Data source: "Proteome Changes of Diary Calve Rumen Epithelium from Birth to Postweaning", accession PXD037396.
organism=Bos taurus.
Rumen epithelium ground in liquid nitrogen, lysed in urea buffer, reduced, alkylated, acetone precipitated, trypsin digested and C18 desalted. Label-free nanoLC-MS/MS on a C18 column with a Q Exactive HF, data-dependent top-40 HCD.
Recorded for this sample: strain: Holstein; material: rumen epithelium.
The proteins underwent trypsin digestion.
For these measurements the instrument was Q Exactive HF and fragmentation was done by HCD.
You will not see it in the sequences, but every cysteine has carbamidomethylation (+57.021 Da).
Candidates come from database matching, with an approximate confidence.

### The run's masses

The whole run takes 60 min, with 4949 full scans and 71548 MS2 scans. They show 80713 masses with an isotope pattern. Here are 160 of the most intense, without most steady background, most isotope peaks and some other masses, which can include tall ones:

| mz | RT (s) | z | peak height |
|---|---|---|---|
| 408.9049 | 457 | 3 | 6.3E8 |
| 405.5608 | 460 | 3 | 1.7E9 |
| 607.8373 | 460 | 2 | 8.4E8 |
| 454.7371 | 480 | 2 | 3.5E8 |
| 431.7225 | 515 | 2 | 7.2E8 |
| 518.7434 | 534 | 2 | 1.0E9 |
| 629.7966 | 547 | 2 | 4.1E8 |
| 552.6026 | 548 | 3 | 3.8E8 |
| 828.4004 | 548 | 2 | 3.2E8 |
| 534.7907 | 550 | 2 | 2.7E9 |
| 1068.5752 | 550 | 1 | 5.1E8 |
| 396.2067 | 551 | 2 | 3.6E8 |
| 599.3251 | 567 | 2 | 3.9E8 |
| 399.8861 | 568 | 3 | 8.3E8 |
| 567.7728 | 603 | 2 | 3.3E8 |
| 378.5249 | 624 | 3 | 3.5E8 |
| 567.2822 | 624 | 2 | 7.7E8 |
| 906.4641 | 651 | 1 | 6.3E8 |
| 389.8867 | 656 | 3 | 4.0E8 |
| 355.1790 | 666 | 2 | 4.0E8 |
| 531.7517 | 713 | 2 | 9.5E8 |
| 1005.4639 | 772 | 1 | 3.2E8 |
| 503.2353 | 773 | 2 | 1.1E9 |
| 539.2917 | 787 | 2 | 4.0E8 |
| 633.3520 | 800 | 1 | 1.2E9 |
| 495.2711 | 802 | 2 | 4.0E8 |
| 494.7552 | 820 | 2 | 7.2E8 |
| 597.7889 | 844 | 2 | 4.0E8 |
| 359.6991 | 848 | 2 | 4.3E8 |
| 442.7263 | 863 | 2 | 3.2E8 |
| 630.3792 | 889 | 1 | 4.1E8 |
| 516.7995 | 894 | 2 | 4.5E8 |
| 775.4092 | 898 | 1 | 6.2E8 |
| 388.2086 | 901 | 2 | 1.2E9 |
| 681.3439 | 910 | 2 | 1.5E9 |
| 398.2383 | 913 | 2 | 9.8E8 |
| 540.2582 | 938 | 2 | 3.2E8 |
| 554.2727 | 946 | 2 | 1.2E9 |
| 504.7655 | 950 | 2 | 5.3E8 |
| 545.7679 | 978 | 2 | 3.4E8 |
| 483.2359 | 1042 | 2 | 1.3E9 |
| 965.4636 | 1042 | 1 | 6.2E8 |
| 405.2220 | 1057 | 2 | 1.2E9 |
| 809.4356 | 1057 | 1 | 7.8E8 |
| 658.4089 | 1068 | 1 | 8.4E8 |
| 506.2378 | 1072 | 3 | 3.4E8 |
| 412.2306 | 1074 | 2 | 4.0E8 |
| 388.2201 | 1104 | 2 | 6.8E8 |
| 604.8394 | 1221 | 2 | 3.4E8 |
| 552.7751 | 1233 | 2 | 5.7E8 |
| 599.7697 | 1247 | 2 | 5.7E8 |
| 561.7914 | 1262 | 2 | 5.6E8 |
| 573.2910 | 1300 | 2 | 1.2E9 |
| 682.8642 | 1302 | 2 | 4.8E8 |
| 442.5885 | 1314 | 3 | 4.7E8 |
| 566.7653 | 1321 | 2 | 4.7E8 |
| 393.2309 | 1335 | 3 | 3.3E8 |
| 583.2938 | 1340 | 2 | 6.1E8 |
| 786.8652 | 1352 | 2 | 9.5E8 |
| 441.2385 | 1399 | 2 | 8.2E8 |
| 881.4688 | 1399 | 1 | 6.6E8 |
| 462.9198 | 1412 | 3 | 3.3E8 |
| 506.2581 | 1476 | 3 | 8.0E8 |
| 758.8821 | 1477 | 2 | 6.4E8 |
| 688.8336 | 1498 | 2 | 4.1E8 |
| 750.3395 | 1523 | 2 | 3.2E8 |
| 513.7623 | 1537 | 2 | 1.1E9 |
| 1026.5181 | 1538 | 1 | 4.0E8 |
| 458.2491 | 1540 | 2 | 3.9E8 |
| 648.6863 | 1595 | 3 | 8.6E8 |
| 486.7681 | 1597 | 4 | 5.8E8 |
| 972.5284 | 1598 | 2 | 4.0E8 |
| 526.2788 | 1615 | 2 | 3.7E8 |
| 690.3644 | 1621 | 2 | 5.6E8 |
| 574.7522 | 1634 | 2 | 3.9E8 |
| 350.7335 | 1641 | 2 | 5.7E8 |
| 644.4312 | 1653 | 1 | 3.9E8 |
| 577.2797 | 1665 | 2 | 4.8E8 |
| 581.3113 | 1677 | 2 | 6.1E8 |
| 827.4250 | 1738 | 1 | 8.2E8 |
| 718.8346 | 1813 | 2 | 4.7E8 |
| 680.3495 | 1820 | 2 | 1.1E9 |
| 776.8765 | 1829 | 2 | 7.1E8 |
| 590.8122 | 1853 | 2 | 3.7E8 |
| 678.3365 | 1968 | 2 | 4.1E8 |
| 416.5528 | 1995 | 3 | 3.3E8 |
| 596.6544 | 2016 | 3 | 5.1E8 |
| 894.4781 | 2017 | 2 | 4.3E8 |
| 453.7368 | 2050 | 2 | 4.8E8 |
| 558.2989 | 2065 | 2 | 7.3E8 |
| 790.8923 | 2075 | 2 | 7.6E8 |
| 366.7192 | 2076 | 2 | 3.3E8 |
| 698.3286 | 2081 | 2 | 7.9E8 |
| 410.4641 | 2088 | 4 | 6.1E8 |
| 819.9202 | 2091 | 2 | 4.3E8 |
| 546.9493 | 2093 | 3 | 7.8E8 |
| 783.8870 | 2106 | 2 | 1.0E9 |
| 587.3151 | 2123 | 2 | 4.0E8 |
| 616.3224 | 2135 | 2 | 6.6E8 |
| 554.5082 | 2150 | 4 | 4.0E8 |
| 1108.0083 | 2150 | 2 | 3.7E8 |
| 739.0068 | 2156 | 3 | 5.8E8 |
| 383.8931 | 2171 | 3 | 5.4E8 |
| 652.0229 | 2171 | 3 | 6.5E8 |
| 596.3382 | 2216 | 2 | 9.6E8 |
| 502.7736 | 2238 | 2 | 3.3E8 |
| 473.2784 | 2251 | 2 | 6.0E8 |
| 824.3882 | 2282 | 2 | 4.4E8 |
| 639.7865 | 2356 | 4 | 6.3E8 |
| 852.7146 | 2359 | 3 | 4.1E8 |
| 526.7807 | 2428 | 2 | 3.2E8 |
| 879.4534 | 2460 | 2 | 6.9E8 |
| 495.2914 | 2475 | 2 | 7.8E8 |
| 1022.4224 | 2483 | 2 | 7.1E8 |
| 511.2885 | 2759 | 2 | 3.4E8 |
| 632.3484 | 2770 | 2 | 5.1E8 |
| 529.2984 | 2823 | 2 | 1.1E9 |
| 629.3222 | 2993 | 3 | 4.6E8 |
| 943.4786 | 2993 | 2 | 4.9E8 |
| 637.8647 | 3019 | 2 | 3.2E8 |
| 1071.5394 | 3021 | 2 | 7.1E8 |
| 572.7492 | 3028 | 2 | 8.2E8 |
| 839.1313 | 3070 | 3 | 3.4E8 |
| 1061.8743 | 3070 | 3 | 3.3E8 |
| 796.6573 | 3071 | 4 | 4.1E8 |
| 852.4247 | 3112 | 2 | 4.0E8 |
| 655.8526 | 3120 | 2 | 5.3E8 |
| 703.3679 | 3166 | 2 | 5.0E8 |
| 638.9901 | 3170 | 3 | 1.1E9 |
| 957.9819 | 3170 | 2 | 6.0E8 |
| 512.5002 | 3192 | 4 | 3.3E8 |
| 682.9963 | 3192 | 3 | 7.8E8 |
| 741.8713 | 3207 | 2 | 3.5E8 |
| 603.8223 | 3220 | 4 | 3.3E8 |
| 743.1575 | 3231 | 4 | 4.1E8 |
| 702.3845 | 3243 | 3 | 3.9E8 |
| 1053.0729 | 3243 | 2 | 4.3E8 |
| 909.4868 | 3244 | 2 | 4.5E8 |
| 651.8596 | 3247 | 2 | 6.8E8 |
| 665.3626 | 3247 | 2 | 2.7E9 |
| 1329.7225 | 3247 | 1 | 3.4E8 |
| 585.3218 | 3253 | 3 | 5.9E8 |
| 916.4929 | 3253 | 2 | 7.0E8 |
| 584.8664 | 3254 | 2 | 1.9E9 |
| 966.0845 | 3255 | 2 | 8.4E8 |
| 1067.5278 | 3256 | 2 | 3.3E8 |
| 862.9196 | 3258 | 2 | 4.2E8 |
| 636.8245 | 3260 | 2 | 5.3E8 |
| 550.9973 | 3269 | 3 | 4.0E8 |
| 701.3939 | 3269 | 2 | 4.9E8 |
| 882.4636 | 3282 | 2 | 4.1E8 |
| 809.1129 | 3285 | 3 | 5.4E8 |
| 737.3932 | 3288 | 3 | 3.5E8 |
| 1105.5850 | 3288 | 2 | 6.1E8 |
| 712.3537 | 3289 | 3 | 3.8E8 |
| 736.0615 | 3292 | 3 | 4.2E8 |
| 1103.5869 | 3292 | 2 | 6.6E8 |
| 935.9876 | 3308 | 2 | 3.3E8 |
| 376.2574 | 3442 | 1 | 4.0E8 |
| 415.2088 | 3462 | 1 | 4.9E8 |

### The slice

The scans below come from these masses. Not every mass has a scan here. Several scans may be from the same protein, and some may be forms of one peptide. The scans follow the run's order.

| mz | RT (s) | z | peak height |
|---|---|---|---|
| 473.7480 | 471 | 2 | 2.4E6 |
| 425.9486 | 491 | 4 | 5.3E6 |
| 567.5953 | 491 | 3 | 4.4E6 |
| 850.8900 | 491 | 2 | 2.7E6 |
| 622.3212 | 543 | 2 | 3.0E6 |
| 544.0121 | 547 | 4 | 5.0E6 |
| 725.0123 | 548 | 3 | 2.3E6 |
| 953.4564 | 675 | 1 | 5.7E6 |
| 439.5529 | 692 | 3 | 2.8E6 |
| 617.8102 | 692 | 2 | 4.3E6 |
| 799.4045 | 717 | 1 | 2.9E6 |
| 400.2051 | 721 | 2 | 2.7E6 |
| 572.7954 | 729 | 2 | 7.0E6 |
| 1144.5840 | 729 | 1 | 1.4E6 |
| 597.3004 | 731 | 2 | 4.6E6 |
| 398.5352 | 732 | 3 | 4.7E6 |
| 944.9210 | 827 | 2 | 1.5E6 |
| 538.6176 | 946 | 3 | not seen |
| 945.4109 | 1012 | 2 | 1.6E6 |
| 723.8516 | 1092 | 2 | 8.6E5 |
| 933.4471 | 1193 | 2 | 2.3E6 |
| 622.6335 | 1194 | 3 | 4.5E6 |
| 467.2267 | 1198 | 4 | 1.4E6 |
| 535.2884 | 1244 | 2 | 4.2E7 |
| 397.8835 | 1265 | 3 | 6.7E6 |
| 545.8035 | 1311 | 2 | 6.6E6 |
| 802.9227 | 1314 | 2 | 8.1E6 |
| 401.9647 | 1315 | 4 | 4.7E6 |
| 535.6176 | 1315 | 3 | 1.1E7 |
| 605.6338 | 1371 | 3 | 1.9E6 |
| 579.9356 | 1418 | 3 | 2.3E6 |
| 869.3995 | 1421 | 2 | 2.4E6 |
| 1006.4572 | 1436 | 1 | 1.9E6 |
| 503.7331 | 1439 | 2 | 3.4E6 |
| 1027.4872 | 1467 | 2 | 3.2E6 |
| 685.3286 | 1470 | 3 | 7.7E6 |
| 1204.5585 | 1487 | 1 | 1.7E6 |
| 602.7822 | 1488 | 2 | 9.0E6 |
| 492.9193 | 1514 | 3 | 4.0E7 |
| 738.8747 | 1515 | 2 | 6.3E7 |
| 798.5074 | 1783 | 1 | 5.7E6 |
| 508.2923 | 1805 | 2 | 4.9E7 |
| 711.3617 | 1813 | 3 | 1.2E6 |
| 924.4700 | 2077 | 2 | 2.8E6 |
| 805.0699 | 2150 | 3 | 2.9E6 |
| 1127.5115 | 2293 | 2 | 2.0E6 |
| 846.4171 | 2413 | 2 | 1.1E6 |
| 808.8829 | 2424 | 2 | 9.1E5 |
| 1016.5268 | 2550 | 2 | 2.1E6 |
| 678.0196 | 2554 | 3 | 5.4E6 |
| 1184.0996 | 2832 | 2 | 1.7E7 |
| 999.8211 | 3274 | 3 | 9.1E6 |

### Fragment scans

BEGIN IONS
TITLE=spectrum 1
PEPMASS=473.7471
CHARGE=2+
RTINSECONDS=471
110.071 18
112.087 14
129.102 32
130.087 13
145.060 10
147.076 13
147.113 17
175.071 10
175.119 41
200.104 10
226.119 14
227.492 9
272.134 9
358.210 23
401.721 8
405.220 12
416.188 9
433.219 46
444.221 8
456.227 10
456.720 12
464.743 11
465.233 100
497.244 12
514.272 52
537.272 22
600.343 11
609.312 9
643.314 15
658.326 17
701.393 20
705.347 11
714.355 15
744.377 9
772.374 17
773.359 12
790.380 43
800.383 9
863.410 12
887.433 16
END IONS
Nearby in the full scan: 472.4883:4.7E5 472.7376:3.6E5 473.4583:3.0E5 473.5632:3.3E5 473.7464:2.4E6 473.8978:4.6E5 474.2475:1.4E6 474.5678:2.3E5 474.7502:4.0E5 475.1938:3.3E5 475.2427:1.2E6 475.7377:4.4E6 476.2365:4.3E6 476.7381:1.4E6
Best match: RFEPQNR, probability 99%
Assignments: 175.119 = y_1, 514.272 = y_4, 643.314 = y_5, 790.380 = y_6, 433.219 = b_3, 658.326 = b_5, 772.374 = b_6, 272.134 = y_2-17, 497.244 = y_4-17, 773.359 = y_6-17, 416.188 = b_3-17, 405.220 = a_3, 744.377 = a_6, 464.743 = precursor-18^2+, 465.233 = precursor-17^2+, 226.119 = internal PQ, 112.087 = imm(R-17)

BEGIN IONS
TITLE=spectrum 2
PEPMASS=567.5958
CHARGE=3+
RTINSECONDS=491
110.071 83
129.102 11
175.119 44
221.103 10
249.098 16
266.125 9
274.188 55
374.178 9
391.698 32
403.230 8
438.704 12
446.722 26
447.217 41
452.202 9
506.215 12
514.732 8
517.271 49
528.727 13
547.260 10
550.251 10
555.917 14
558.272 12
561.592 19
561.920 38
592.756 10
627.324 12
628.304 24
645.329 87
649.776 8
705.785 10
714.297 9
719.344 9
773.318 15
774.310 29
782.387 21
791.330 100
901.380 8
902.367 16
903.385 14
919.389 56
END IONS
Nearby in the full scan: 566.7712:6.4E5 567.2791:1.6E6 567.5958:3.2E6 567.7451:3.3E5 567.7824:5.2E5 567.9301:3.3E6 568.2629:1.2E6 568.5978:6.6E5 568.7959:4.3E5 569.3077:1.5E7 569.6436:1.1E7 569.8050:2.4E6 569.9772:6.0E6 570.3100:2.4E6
Best match: QFRDEDQHQNEVR, probability 99%
Assignments: 175.119 = y_1, 274.188 = y_2, 403.230 = y_3, 517.271 = y_4, 645.329 = y_5, 782.387 = y_6, 391.698 = y_6^2+, 547.260 = b_4, 791.330 = b_6, 919.389 = b_7, 528.727 = b_8^2+, 592.756 = b_9^2+, 649.776 = b_10^2+, 714.297 = b_11^2+, 627.324 = y_5-18, 628.304 = y_5-17, 446.722 = y_7-18^2+, 447.217 = y_7-17^2+, 773.318 = b_6-18, 774.310 = b_6-17, 901.380 = b_7-18, 902.367 = b_7-17, 705.785 = b_11-17^2+, 561.592 = precursor-18^3+, 561.920 = precursor-17^3+, 266.125 = internal QH, 110.071 = imm(H)

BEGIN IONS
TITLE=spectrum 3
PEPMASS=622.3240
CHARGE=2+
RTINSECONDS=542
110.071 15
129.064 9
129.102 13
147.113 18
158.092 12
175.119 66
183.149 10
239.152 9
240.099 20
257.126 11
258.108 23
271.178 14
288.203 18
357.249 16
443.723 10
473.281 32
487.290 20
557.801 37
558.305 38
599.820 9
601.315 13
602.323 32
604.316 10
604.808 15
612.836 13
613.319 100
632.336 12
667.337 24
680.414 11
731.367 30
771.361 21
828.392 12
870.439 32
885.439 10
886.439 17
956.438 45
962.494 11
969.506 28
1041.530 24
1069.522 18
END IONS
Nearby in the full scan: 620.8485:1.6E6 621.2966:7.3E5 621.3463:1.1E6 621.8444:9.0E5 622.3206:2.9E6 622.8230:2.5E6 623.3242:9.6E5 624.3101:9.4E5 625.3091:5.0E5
Best match: EQVREEGQLR, probability 99%
Assignments: 175.119 = y_1, 288.203 = y_2, 473.281 = y_4, 602.323 = y_5, 731.367 = y_6, 557.801 = y_9^2+, 258.108 = b_2, 771.361 = b_6, 828.392 = b_7, 956.438 = b_8, 1069.522 = b_9, 158.092 = y_1-17, 271.178 = y_2-17, 870.439 = y_7-17, 969.506 = y_8-17, 240.099 = b_2-18, 1041.530 = a_9, 613.319 = precursor-18^2+, 558.305 = y_9^2+ isotope

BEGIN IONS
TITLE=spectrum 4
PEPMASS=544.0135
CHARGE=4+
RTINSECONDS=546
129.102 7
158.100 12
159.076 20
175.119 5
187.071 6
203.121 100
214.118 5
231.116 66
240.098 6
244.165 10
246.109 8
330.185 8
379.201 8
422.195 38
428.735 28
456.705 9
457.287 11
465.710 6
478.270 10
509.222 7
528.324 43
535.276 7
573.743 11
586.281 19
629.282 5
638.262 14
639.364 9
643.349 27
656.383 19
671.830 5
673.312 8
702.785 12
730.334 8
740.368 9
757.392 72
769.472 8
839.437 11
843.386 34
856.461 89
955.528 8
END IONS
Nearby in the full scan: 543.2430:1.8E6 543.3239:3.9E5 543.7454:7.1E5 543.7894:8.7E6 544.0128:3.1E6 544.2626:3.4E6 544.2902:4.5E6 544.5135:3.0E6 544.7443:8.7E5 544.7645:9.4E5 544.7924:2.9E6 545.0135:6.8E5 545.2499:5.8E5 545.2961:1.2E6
Best match: RKQEECGEEEELQQRPK, probability 99%
Assignments: 244.165 = y_2, 528.324 = y_4, 656.383 = y_5, 769.472 = y_6, 671.830 = y_11^2+, 509.222 = b_8^2+, 573.743 = b_9^2+, 638.262 = b_10^2+, 702.785 = b_11^2+, 129.102 = y_1-18, 639.364 = y_5-17

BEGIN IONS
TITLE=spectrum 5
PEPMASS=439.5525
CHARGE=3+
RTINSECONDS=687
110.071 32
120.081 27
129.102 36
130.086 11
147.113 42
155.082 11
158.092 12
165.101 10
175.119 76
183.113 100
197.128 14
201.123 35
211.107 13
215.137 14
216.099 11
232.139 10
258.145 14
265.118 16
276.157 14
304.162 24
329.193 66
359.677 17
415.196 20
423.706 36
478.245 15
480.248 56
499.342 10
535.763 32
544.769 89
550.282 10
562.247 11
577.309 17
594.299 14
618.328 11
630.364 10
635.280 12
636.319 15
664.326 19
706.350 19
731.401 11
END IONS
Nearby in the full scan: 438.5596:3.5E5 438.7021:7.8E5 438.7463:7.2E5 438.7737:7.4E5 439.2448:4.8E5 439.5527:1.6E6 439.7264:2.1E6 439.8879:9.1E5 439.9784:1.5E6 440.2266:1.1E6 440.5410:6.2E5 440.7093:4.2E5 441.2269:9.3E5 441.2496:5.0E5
Best match: EVELQREEER, probability 99%
Assignments: 175.119 = y_1, 304.162 = y_2, 562.247 = y_4, 359.677 = y_5^2+, 423.706 = y_6^2+, 480.248 = y_7^2+, 544.769 = y_8^2+, 594.299 = y_9^2+, 158.092 = y_1-17, 415.196 = y_3-18, 535.763 = y_8-18^2+, 211.107 = b_2-18, 201.123 = a_2

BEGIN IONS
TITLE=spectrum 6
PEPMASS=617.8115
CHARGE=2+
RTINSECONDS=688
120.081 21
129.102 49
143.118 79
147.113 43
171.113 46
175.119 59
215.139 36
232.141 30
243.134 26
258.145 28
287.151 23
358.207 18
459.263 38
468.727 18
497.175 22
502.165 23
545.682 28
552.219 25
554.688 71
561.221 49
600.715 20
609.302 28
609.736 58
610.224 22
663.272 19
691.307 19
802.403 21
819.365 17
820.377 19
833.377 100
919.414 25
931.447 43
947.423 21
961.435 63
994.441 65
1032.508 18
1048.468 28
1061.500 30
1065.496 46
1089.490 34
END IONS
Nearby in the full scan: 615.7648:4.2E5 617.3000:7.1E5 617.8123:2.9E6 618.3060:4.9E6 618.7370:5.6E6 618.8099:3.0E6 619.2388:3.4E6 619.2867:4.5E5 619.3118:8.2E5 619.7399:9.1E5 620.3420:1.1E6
Best match: FREEEQQLR, probability 99%
Assignments: 175.119 = y_1, 802.403 = y_6, 931.447 = y_7, 691.307 = b_5, 819.365 = b_6, 947.423 = b_7, 287.151 = b_2-17, 609.302 = precursor-17^2+, 120.081 = imm(F)
Probable co-eluting peptide: AVEDRFDQQK (2+), giving 147.113 = y_1, 171.113 = b_2, 833.377 = b_7, 961.435 = b_8, 1065.496 = y_8, 1089.490 = b_9

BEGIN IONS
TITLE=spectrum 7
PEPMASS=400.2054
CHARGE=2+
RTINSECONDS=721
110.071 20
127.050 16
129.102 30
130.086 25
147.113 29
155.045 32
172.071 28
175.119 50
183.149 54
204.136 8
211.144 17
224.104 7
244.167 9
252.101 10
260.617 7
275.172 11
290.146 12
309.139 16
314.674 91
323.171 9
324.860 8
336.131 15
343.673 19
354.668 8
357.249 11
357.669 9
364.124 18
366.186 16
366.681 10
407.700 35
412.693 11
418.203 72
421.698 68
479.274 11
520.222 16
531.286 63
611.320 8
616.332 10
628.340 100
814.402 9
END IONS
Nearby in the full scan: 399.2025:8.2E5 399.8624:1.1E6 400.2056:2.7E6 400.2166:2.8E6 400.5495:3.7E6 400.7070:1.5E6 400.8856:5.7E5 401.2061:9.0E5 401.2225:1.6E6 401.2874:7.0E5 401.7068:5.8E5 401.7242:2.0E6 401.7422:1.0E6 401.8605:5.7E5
Best match: GNPLQDR, probability 90%
Assignments: 175.119 = y_1, 290.146 = y_2, 418.203 = y_3, 531.286 = y_4, 628.340 = y_5, 314.674 = y_5^2+, 172.071 = b_2, 611.320 = y_5-17, 155.045 = b_2-17, 252.101 = b_3-17, 183.149 = internal PL-28, 211.144 = internal PL

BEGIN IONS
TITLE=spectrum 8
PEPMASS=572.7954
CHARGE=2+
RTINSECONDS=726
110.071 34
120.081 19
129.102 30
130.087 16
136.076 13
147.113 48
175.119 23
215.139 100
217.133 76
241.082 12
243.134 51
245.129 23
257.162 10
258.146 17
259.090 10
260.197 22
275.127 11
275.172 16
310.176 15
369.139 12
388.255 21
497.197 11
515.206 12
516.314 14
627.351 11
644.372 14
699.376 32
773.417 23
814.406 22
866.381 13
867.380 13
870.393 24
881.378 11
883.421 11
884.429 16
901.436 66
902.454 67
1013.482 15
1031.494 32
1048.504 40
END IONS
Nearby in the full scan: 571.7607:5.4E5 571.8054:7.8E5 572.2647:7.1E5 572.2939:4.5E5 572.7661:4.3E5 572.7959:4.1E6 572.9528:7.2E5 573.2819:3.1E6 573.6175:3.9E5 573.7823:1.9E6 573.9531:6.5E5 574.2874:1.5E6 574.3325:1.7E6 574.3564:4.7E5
Best match: LEEEQQLQK, probability 99%
Assignments: 147.113 = y_1, 275.172 = y_2, 388.255 = y_3, 516.314 = y_4, 644.372 = y_5, 773.417 = y_6, 902.454 = y_7, 1031.494 = y_8, 243.134 = b_2, 129.102 = y_1-18, 130.087 = y_1-17, 257.162 = y_2-18, 258.146 = y_2-17, 627.351 = y_5-17, 1013.482 = y_8-18, 215.139 = a_2, 241.082 = internal EE-18, 259.090 = internal EE, 515.206 = internal EEQQ

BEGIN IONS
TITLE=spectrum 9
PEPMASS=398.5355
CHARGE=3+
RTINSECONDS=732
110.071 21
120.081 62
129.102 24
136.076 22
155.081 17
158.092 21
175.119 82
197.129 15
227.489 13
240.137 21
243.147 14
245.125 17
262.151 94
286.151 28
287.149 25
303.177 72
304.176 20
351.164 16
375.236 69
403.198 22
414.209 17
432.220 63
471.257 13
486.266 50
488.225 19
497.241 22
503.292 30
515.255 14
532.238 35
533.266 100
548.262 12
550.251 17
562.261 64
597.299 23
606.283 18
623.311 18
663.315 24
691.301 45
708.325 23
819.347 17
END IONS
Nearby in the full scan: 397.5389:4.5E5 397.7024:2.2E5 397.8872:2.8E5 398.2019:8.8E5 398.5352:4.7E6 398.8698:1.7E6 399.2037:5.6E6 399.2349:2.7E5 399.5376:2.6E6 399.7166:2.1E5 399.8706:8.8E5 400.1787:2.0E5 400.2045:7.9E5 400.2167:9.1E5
Best match: FREEEQLSR, probability 99%
Assignments: 175.119 = y_1, 262.151 = y_2, 375.236 = y_3, 503.292 = y_4, 304.176 = b_2, 562.261 = b_4, 691.301 = b_5, 158.092 = y_1-17, 245.125 = y_2-17, 486.266 = y_4-17, 243.147 = y_4-18^2+, 515.255 = y_8-17^2+, 287.149 = b_2-17, 597.299 = precursor^2+, 286.151 = internal RE, 120.081 = imm(F)

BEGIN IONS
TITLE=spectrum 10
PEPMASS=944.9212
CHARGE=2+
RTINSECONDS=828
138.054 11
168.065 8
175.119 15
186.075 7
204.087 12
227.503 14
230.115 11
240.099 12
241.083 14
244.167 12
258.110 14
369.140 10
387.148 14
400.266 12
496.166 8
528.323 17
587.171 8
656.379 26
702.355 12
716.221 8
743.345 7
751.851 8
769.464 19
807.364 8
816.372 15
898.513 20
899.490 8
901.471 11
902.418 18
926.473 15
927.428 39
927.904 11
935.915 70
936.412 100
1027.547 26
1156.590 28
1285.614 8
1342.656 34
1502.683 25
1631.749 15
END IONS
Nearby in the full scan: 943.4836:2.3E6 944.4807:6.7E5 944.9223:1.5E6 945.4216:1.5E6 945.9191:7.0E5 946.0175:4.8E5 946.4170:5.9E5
Relative to scan 4, this peptide measures about 284.20 Da lighter. Recurring here: that scan's y_2, y_4, y_5 and y_6.
Best match: QEECGEEEELQQRPK, probability 99%
Assignments: 244.167 = y_2, 400.266 = y_3, 528.323 = y_4, 656.379 = y_5, 769.464 = y_6, 898.513 = y_7, 1027.547 = y_8, 1156.590 = y_9, 1285.614 = y_10, 1342.656 = y_11, 1502.683 = y_12, 751.851 = y_12^2+, 1631.749 = y_13, 816.372 = y_13^2+, 258.110 = b_2, 387.148 = b_3, 743.345 = y_12-17^2+, 807.364 = y_13-18^2+, 240.099 = b_2-18, 241.083 = b_2-17, 369.140 = b_3-18, 587.171 = b_5-17, 716.221 = b_6-17, 230.115 = a_2, 935.915 = precursor-18^2+, 936.412 = precursor-17^2+

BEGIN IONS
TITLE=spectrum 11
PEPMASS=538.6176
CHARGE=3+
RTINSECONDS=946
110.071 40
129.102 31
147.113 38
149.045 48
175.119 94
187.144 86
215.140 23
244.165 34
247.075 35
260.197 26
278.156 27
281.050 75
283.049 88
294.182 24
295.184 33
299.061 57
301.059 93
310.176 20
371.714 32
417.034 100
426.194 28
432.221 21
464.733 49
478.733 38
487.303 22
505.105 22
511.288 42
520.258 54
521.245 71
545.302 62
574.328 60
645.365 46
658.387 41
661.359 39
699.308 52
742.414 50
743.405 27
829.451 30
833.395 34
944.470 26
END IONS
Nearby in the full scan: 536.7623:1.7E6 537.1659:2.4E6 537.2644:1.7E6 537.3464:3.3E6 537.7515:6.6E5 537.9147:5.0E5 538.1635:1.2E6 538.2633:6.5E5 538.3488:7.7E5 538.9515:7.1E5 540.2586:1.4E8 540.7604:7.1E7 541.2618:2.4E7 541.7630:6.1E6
Best match: KFREEEHLLQER, probability 90%
Assignments: 175.119 = y_1, 432.221 = y_3, 545.302 = y_4, 658.387 = y_5, 478.733 = b_7^2+, 110.071 = imm(H)

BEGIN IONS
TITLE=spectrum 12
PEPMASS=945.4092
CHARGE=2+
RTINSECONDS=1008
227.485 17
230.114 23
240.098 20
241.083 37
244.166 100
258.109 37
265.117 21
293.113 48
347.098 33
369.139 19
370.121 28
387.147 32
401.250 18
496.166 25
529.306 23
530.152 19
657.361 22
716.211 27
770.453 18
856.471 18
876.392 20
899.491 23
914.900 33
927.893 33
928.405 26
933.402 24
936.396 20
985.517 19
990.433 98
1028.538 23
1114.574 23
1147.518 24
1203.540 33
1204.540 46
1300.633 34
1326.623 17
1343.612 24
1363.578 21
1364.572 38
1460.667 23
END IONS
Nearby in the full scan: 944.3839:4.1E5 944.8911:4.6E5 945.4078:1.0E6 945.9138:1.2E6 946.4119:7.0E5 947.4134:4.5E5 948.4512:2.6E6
Against scan 10, the neutral mass is about 0.98 Da heavier. Shared peaks include scan 10's b_2, b_3 and y_2. Shifted by that mass: scan 10's y_3 to 401.250, y_4 to 529.306, y_5 to 657.361, y_6 to 770.453, y_7 to 899.491.
Best match: QEECGEEEELQQR[Deamidated]PK, probability 90%
Assignments: 244.166 = y_2, 401.250 = y_3, 529.306 = y_4, 657.361 = y_5, 770.453 = y_6, 899.491 = y_7, 1028.538 = y_8, 258.109 = b_2, 387.147 = b_3, 1326.623 = y_11-17, 240.098 = b_2-18, 241.083 = b_2-17, 369.139 = b_3-18, 370.121 = b_3-17, 530.152 = b_4-17, 716.211 = b_6-17, 230.114 = a_2, 936.396 = precursor-18^2+, 347.098 = internal ECG

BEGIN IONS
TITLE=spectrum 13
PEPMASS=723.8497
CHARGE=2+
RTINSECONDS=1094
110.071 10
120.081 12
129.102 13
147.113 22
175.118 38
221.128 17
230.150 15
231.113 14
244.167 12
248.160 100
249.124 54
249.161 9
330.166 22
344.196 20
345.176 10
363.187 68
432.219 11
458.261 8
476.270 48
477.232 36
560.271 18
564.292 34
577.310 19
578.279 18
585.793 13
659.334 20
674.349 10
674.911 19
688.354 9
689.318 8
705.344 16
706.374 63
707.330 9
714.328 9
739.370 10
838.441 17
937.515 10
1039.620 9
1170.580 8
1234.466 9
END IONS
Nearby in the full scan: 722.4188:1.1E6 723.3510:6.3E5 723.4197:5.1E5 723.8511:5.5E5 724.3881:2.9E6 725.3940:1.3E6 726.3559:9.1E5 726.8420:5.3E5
Best match: FEPQ[Deamidated]NRQLEER, probability 15% or FEPQN[Deamidated]RQLEER, probability 5% or FEPQNR[Deamidated]QLEER, probability 5%
Assignments, taking the likeliest candidate: 175.118 = y_1, 674.349 = y_5, 1170.580 = y_9, 585.793 = y_9^2+, 249.124 = a_2, 120.081 = imm(F)

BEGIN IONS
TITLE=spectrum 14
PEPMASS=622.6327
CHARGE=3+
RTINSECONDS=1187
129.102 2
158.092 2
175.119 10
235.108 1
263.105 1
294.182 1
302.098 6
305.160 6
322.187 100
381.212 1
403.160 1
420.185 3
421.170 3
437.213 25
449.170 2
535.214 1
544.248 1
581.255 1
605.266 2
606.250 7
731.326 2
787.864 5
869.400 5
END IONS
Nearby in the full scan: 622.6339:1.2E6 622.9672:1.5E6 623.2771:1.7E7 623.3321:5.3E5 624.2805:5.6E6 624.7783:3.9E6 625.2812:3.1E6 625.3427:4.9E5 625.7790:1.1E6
Best match: KYLEEEELQREEDR, probability 90%
Assignments: 175.119 = y_1, 731.326 = y_11^2+, 787.864 = y_12^2+, 869.400 = y_13^2+, 158.092 = y_1-17

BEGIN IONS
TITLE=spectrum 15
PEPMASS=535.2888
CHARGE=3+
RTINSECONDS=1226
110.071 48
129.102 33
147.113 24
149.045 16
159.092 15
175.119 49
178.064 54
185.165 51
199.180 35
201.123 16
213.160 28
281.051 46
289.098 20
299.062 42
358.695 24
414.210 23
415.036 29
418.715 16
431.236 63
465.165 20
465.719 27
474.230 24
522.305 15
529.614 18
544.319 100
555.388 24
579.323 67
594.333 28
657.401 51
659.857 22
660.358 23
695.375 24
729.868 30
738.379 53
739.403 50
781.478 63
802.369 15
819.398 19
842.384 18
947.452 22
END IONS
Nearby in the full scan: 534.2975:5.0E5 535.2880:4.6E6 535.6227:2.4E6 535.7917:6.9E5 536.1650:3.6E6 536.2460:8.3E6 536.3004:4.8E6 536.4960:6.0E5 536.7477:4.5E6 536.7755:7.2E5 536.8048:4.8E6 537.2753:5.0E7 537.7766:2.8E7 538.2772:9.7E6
Best match: KFREEEQLLQQR, probability 99%
Assignments: 175.119 = y_1, 431.236 = y_3, 544.319 = y_4, 657.401 = y_5, 738.379 = y_11^2+, 819.398 = b_6, 947.452 = b_7, 474.230 = b_7^2+, 414.210 = y_3-17, 729.868 = y_11-17^2+, 802.369 = b_6-17, 465.719 = b_7-17^2+, 529.614 = precursor-17^3+

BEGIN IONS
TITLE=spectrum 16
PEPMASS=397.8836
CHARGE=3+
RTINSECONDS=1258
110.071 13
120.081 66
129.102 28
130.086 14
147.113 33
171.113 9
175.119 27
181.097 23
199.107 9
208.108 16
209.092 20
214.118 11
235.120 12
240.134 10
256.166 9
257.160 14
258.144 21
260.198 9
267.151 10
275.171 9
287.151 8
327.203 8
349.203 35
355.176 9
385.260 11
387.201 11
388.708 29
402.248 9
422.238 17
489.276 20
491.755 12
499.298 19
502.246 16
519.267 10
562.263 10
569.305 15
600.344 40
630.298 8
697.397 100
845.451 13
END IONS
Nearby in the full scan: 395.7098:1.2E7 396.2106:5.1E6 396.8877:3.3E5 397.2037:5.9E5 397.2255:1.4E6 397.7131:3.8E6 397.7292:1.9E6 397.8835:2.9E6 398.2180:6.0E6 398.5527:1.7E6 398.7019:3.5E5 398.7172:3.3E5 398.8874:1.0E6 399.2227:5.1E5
Best match: FREEEQLLK, probability 90%
Assignments: 147.113 = y_1, 260.198 = y_2, 562.263 = b_4, 129.102 = y_1-18, 130.086 = y_1-17, 287.151 = b_2-17, 208.108 = b_3-18^2+, 120.081 = imm(F)

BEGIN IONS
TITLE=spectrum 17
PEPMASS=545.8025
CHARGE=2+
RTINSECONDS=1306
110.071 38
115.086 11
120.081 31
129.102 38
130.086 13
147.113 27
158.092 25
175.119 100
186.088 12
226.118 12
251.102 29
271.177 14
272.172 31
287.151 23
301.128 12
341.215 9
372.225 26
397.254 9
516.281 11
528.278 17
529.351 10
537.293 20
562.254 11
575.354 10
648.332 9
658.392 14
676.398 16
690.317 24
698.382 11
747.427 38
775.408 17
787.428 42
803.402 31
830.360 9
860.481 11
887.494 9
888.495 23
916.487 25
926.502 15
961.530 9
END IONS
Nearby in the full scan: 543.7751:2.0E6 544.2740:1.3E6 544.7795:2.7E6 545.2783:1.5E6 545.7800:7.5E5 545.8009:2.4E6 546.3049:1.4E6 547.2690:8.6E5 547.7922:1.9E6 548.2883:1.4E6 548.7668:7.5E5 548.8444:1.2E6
Best match: FREEQLLR, probability 99%
Assignments: 175.119 = y_1, 529.351 = y_4, 658.392 = y_5, 787.428 = y_6, 562.254 = b_4, 690.317 = b_5, 803.402 = b_6, 916.487 = b_7, 158.092 = y_1-17, 271.177 = y_2-17, 926.502 = y_7-17, 287.151 = b_2-17, 775.408 = a_6, 888.495 = a_7, 537.293 = precursor-17^2+, 120.081 = imm(F)

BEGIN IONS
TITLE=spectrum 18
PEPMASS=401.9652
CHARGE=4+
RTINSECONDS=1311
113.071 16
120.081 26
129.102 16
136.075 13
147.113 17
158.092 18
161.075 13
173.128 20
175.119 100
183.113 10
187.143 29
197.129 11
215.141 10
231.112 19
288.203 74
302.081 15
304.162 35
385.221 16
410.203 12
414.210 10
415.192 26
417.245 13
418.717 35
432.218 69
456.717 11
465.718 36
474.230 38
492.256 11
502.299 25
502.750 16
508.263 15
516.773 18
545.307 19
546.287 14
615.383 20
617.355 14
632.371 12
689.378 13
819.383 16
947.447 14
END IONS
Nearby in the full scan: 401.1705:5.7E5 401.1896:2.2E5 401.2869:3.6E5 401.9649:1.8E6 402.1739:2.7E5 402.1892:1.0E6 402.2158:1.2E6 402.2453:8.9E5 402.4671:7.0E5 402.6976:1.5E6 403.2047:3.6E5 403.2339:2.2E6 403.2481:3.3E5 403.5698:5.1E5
Best match: KFREEEQLLQER, probability 99%
Assignments: 175.119 = y_1, 304.162 = y_2, 432.218 = y_3, 545.307 = y_4, 410.203 = b_6^2+, 947.447 = b_7, 474.230 = b_7^2+, 158.092 = y_1-17, 414.210 = y_3-18, 415.192 = y_3-17, 465.718 = b_7-17^2+, 120.081 = imm(F)

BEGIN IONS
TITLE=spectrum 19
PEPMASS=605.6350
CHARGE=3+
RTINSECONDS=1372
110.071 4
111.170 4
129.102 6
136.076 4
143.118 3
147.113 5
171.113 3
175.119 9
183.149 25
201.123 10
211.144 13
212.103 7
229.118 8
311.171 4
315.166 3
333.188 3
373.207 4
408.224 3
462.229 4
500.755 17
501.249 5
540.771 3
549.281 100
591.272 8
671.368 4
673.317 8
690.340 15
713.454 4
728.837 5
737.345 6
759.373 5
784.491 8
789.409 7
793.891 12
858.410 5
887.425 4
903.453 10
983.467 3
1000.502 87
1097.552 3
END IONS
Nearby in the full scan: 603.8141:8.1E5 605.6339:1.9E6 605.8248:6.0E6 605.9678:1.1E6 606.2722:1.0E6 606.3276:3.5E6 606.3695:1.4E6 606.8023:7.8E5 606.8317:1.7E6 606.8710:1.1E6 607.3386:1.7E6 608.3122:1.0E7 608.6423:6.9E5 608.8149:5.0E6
Best match: VELQEEEQLQREER, probability 90%
Assignments: 175.119 = y_1, 673.317 = y_10^2+, 737.345 = y_11^2+, 793.891 = y_12^2+, 858.410 = y_13^2+, 229.118 = b_2, 728.837 = y_11-17^2+, 201.123 = a_2
Probable co-eluting peptide: LPPNVVEESAR (2+), giving 211.144 = b_2, 333.188 = y_3, 462.229 = y_4, 591.272 = y_5, 690.340 = y_6, 789.409 = y_7, 903.453 = y_8, 1000.502 = y_9, 1097.552 = y_10

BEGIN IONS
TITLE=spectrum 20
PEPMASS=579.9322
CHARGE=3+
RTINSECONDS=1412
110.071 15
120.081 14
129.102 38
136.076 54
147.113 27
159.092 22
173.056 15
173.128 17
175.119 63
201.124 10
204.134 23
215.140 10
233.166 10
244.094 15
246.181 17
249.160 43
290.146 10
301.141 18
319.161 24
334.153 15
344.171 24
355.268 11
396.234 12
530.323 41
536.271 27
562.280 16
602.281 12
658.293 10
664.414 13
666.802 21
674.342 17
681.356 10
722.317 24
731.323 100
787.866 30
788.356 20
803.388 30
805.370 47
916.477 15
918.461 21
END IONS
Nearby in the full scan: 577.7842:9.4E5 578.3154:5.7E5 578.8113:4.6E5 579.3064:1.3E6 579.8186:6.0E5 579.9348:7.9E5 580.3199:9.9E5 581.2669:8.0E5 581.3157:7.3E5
Against scan 14, the neutral mass is about 128.10 Da lighter. Recurring here: scan 14's y_1, y_11^2+ and y_12^2+.
Best match: YLEEEELQREEDR, probability 99%
Assignments: 175.119 = y_1, 290.146 = y_2, 602.281 = y_9^2+, 666.802 = y_10^2+, 731.323 = y_11^2+, 787.866 = y_12^2+, 658.293 = y_10-17^2+, 722.317 = y_11-18^2+, 249.160 = a_2, 136.076 = imm(Y)

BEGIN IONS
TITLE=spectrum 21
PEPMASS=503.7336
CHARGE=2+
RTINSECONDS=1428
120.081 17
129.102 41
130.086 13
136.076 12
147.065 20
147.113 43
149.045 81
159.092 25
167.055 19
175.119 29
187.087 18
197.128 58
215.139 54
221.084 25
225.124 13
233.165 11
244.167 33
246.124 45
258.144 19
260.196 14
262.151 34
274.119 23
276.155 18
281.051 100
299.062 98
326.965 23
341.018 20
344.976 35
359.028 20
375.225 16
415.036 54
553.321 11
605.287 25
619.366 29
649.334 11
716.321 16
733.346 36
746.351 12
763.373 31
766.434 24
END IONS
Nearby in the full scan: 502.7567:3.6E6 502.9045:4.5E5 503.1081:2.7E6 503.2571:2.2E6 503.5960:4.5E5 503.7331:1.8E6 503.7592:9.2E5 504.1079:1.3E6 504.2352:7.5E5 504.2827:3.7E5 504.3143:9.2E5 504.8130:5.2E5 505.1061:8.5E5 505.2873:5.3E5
Best match: SWQLDDSR, probability 98%
Assignments: 175.119 = y_1, 262.151 = y_2, 605.287 = y_5, 733.346 = y_6, 274.119 = b_2, 716.321 = y_6-17, 246.124 = a_2, 159.092 = imm(W)

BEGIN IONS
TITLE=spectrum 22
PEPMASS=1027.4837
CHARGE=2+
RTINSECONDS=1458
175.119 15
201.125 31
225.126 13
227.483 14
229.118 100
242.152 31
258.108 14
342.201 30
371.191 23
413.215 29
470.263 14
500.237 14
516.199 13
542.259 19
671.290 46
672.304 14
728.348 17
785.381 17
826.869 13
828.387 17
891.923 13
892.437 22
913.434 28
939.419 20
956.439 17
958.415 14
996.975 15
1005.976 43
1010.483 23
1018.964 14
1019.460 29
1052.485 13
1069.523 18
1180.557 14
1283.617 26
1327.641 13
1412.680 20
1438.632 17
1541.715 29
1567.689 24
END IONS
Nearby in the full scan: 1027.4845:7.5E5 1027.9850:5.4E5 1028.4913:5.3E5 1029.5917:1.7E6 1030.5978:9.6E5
Best match: VELQEEEQLQR[Deamidated]EEHEK, probability 90%
Assignments: 413.215 = y_3, 542.259 = y_4, 671.290 = y_5, 828.387 = y_6, 956.439 = y_7, 1069.523 = y_8, 913.434 = y_14^2+, 229.118 = b_2, 342.201 = b_3, 470.263 = b_4, 728.348 = b_6, 939.419 = y_7-17, 1052.485 = y_8-17, 1180.557 = y_9-17, 1438.632 = y_11-17, 1567.689 = y_12-17, 201.125 = a_2, 1018.964 = precursor-17^2+, 242.152 = internal LQ, 258.108 = internal QE, 371.191 = internal ELQ, 500.237 = internal ELQE, 1019.460 = precursor-17^2+ isotope

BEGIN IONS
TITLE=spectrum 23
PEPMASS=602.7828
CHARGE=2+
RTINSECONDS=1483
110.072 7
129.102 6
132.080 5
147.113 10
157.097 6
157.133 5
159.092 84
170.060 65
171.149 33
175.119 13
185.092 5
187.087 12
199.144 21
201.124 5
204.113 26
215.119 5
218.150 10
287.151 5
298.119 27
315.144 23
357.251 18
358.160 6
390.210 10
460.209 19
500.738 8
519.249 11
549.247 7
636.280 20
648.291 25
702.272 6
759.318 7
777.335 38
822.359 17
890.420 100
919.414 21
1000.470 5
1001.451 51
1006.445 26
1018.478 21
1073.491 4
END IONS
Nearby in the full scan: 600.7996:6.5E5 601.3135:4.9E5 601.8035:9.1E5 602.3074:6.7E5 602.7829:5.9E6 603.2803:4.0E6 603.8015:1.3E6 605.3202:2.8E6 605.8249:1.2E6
Best match: WQLEEESQR, probability 99%
Assignments: 175.119 = y_1, 390.210 = y_3, 519.249 = y_4, 648.291 = y_5, 777.335 = y_6, 890.420 = y_7, 1018.478 = y_8, 315.144 = b_2, 759.318 = y_6-18, 1000.470 = y_8-18, 1001.451 = y_8-17, 500.738 = y_8-18^2+, 298.119 = b_2-17, 287.151 = a_2, 159.092 = imm(W)

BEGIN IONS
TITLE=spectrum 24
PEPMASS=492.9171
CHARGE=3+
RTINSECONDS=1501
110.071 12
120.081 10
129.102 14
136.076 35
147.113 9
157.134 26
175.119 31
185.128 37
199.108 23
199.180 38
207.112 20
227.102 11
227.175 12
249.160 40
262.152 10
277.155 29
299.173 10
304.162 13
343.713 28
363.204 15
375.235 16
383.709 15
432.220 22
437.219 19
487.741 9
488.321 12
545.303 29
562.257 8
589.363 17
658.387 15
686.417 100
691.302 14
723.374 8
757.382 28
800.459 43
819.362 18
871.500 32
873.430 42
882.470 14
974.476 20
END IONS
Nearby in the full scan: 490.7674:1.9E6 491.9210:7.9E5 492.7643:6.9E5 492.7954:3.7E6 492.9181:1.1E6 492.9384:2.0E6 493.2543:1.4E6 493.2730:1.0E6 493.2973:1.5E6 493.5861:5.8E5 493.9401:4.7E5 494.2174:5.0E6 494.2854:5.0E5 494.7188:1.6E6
Compared with scan 18, this peptide measures about 128.10 Da lighter. Recurring here: scan 18's y_1, y_2, y_3 and y_4. Shifted by that mass: scan 18's b_7 to 819.362 (b_6 here).
Best match: FREEEQLLQER, probability 99%
Assignments: 175.119 = y_1, 304.162 = y_2, 432.220 = y_3, 545.303 = y_4, 658.387 = y_5, 562.257 = b_4, 691.302 = b_5, 819.362 = b_6, 120.081 = imm(F)

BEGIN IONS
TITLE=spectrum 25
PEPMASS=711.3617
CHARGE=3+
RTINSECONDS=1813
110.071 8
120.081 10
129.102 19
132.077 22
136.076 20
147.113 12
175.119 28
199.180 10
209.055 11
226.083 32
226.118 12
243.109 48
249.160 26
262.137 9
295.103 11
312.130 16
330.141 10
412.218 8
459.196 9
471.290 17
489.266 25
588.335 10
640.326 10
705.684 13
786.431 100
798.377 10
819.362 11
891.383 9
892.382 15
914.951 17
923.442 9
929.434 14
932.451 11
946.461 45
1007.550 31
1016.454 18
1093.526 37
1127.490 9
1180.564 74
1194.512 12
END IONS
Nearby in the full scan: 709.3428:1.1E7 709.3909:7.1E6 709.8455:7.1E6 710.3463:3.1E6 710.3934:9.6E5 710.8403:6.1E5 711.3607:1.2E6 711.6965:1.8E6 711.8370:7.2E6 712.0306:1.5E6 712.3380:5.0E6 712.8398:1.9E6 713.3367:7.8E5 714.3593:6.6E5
Best match: FREEEQLLQEREEQLR, probability 90%
Assignments: 175.119 = y_1, 914.951 = y_14^2+, 819.362 = b_6, 932.451 = b_7, 705.684 = precursor-17^3+, 120.081 = imm(F)

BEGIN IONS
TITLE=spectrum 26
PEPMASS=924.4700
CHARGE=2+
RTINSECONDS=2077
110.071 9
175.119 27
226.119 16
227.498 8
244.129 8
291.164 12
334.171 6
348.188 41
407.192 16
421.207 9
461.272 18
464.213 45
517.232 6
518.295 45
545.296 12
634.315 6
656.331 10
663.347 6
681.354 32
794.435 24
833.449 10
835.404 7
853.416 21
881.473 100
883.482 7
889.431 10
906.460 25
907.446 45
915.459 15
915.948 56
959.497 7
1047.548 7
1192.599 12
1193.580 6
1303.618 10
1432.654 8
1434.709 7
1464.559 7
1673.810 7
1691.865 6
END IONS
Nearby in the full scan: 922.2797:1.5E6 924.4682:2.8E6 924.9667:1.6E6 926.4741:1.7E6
Best match: RQELEGVFSQEEQLR, probability 90%
Assignments: 175.119 = y_1, 545.296 = y_4, 889.431 = y_7, 1192.599 = y_10, 1434.709 = y_12, 656.331 = b_5, 959.497 = b_8, 1303.618 = b_11, 1432.654 = b_12, 1673.810 = b_14, 915.459 = precursor-18^2+, 915.948 = precursor-17^2+

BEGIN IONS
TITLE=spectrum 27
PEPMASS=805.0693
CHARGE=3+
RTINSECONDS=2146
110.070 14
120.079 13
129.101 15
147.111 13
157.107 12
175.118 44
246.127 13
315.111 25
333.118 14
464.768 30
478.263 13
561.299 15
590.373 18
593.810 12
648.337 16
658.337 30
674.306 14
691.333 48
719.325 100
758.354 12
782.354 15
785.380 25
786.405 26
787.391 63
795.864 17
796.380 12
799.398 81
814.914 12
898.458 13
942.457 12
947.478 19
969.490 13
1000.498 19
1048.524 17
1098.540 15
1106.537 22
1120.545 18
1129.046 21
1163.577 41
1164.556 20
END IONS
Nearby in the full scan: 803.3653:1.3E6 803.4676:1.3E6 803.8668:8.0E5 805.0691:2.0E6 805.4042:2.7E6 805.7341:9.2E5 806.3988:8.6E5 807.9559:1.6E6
Best match: RQELEELAEEEELREQQVR, probability 99%
Assignments: 175.118 = y_1, 464.768 = y_7^2+, 593.810 = y_9^2+, 658.337 = y_10^2+, 814.914 = y_13^2+, 1000.498 = y_16^2+, 1129.046 = y_18^2+, 785.380 = b_6, 898.458 = b_7, 969.490 = b_8, 1098.540 = b_9, 942.457 = b_15^2+, 157.107 = y_1-18, 1120.545 = y_18-17^2+, 799.398 = precursor-17^3+

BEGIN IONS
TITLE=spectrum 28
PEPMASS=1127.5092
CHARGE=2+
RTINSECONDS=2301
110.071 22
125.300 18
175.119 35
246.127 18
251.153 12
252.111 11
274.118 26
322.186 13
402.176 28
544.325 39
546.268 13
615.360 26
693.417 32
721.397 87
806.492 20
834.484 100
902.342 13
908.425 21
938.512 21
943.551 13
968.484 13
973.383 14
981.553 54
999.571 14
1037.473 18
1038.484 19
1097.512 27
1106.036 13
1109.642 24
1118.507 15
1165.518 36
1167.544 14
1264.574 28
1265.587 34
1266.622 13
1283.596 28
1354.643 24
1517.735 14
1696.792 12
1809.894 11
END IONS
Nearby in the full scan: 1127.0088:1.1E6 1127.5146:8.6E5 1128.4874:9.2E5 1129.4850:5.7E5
Best match: SWQLDDSRVQ[Deamidated]ESQFQQDR at M+1, probability 50% or SWQLDDSRVQESQFQQDR at M+2, probability 35%
Assignments, taking the likeliest candidate: 175.119 = y_1, 546.268 = y_4, 908.425 = y_7, 1037.473 = y_8, 1265.587 = y_10, 274.118 = b_2, 402.176 = b_3, 246.127 = a_2, 1118.507 = precursor-17^2+, 1038.484 = y_8 isotope

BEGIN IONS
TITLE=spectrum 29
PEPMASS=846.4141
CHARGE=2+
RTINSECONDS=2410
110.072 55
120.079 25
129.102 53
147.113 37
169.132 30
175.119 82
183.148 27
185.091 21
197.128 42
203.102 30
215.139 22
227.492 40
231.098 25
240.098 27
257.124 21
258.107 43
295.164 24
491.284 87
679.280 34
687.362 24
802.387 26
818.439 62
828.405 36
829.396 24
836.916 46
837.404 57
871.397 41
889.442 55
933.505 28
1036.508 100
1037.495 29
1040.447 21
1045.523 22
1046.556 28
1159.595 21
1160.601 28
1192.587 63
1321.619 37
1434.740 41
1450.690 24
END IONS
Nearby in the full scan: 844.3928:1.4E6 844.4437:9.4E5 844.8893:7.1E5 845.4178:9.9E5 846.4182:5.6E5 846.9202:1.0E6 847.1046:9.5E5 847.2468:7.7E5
Compared with scan 26, the neutral mass is about 156.11 Da lighter. The peaks in common include scan 26's y_1, y_7, y_10 and y_12.
Best match: QELEGVFSQEEQLR, probability 90%
Assignments: 175.119 = y_1, 889.442 = y_7, 1036.508 = y_8, 1192.587 = y_10, 1321.619 = y_11, 1434.740 = y_12, 258.107 = b_2, 240.098 = b_2-18, 837.404 = precursor-18^2+, 120.079 = imm(F)

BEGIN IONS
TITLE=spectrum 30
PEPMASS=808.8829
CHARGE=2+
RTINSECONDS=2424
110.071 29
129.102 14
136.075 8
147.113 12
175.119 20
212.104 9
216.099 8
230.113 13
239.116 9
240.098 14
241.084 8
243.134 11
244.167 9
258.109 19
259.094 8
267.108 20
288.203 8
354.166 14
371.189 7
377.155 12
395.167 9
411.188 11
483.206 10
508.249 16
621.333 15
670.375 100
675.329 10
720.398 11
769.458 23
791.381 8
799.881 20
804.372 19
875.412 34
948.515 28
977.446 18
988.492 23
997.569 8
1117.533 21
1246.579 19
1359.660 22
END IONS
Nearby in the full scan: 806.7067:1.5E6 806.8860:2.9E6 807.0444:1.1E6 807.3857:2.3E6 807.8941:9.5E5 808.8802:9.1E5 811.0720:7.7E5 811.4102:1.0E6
Best match: QELEELAEEEELR, probability 99%
Assignments: 175.119 = y_1, 288.203 = y_2, 675.329 = y_5, 804.372 = y_6, 875.412 = y_7, 988.492 = y_8, 1117.533 = y_9, 1246.579 = y_10, 1359.660 = y_11, 258.109 = b_2, 371.189 = b_3, 240.098 = b_2-18, 241.084 = b_2-17, 354.166 = b_3-17, 483.206 = b_4-17, 230.113 = a_2, 799.881 = precursor-18^2+, 243.134 = internal EL, 259.094 = internal EE
Probable co-eluting peptide: HEQILVLDPPTDLK (2+), giving 147.113 = y_1, 267.108 = b_2, 395.167 = b_3, 508.249 = b_4, 621.333 = b_5, 670.375 = y_6, 720.398 = b_6, 948.515 = b_8

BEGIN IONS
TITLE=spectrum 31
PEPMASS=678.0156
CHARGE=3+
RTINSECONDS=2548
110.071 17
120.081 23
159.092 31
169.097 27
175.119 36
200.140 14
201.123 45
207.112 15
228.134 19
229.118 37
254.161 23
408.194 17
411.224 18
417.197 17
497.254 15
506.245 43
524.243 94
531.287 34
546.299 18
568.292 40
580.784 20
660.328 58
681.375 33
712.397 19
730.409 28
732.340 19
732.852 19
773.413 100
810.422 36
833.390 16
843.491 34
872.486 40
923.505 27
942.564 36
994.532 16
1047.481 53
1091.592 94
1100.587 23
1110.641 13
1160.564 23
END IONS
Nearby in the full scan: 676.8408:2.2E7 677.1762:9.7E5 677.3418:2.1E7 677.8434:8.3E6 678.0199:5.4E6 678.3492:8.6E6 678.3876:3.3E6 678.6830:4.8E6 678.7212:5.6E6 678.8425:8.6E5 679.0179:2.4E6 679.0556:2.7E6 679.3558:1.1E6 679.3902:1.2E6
Best match: RPHDPETVDLVLELQDR, probability 99%
Assignments: 175.119 = y_1, 531.287 = y_4, 660.328 = y_5, 773.413 = y_6, 872.486 = y_7, 1100.587 = y_9, 254.161 = b_2, 506.245 = b_4, 732.340 = b_6, 833.390 = b_7, 417.197 = b_7^2+, 1047.481 = b_9, 524.243 = b_9^2+, 1160.564 = b_10, 580.784 = b_10^2+, 408.194 = b_7-18^2+, 201.123 = internal TV, 229.118 = internal DL, 110.071 = imm(H)
Probable co-eluting peptide: KISSVQSIVPALEIANAHR (3+), giving 497.254 = y_4, 568.292 = y_5, 681.375 = y_6, 730.409 = b_7, 810.422 = y_7, 843.491 = b_8, 923.505 = y_8, 942.564 = b_9, 1091.592 = y_10, 1110.641 = b_11

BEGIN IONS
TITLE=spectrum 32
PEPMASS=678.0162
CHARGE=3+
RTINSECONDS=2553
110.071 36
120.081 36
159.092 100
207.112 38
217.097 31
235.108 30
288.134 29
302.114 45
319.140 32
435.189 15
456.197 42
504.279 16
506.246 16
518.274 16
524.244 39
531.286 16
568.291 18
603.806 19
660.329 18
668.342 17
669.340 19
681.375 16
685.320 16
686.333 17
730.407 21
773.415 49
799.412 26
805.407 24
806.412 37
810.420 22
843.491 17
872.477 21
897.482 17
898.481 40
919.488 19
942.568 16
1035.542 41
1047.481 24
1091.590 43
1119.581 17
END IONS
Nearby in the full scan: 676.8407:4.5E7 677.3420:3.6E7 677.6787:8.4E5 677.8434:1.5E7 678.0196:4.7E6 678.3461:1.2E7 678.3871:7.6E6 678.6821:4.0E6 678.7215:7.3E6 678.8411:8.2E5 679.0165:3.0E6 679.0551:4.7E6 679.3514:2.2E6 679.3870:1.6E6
Same precursor as scan 31 and at about the same time. Shared peaks include scan 31's b_4, b_9, b_9^2+, y_4, y_5, y_6 and y_7.
Best match: RPHDPETVDLVLELQDR, probability 90%
Assignments: 531.286 = y_4, 660.329 = y_5, 773.415 = y_6, 872.477 = y_7, 506.246 = b_4, 1047.481 = b_9, 524.244 = b_9^2+, 799.412 = b_14-17^2+, 110.071 = imm(H)
Probable co-eluting peptide: KISSVQSIVPALEIANAHR (3+), giving 568.291 = y_5, 681.375 = y_6, 730.407 = b_7, 810.420 = y_7, 843.491 = b_8, 1091.590 = y_10

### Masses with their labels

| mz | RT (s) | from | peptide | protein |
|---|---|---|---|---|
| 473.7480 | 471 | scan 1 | RFEPQNR | TCHH |
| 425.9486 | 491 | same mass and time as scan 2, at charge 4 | QFRDEDQHQNEVR | TCHH |
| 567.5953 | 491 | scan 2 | QFRDEDQHQNEVR | TCHH |
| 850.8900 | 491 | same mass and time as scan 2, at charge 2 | QFRDEDQHQNEVR | TCHH |
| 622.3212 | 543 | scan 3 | EQVREEGQLR | TCHH |
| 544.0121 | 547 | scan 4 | RKQEECGEEEELQQRPK | TCHH |
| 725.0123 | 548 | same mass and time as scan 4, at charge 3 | RKQEECGEEEELQQRPK | TCHH |
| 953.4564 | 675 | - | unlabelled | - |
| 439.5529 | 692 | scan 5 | EVELQREEER | TCHH |
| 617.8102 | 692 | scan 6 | FREEEQQLR | TCHH |
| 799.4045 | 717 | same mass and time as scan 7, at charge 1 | GNPLQDR | TCHH |
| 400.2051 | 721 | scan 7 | GNPLQDR | TCHH |
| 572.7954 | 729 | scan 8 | LEEEQQLQK | TCHH |
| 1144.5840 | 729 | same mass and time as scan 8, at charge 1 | LEEEQQLQK | TCHH |
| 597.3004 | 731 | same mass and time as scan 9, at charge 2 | FREEEQLSR | TCHH |
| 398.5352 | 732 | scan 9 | FREEEQLSR | TCHH |
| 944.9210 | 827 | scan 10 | QEECGEEEELQQRPK | TCHH |
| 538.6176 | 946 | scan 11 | KFREEEHLLQER | TCHH |
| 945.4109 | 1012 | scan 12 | QEECGEEEELQQR[Deamidated]PK | TCHH |
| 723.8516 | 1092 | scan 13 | FEPQ[Deamidated]NRQLEER (only a guess) | TCHH, if the peptide is right |
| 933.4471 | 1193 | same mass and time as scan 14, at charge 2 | KYLEEEELQREEDR | TCHH |
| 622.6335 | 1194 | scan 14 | KYLEEEELQREEDR | TCHH |
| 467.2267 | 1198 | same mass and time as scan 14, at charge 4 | KYLEEEELQREEDR | TCHH |
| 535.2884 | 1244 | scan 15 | KFREEEQLLQQR | TCHH |
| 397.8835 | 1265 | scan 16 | FREEEQLLK | TCHH |
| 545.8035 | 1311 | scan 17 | FREEQLLR | TCHH |
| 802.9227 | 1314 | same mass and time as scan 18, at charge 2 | KFREEEQLLQER | TCHH |
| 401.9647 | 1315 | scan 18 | KFREEEQLLQER | TCHH |
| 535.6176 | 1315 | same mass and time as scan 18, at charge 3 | KFREEEQLLQER | TCHH |
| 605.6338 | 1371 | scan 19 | VELQEEEQLQREER | TCHH |
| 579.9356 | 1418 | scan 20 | YLEEEELQREEDR | TCHH |
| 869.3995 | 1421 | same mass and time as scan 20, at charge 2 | YLEEEELQREEDR | TCHH |
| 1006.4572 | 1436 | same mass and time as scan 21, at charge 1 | SWQLDDSR | TCHH |
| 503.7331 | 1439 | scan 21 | SWQLDDSR | TCHH |
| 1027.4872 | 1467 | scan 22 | VELQEEEQLQR[Deamidated]EEHEK | TCHH |
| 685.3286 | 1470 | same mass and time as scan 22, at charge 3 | VELQEEEQLQR[Deamidated]EEHEK | TCHH |
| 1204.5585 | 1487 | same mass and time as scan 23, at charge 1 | WQLEEESQR | TCHH |
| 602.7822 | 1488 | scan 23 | WQLEEESQR | TCHH |
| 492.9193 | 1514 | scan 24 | FREEEQLLQER | TCHH |
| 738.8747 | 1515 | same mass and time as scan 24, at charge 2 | FREEEQLLQER | TCHH |
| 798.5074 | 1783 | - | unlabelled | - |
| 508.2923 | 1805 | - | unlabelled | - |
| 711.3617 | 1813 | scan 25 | FREEEQLLQEREEQLR | TCHH |
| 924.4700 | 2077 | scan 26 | RQELEGVFSQEEQLR | TCHH |
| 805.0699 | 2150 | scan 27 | RQELEELAEEEELREQQVR | TCHH |
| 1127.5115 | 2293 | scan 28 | SWQLDDSRVQ[Deamidated]ESQFQQDR at M+1 (uncertain) | TCHH |
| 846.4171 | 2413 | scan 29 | QELEGVFSQEEQLR | TCHH |
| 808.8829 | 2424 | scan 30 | QELEELAEEEELR | TCHH |
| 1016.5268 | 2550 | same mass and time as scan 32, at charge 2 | RPHDPETVDLVLELQDR | TCHH |
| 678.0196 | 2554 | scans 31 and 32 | RPHDPETVDLVLELQDR | TCHH |
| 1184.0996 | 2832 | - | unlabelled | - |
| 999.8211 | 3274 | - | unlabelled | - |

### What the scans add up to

- Scans 1, 2, 3, 4, 5, 6, 7, 8, 9, 10, 11, 12, 14, 15, 16, 17, 18, 19, 20, 21, 22, 23, 24, 25, 26, 27, 28, 29, 30, 31 and 32: 29 peptides of Trichohyalin (TCHH, A0A3Q1LZM5). These scans cover residues 47-63, 106-112, 119-125, 134-152, 160-176, 235-243, 306-314, 327-336, 357-366, 400-413, 464-479, 523-536, 634-646, 661-678, 726-734, 767-775, 781-792, 805-813, 829-836, 850-861, 985-1000, 1007-1018 and 1228-1242 of its 1414 residues. Scan 13 may belong here too.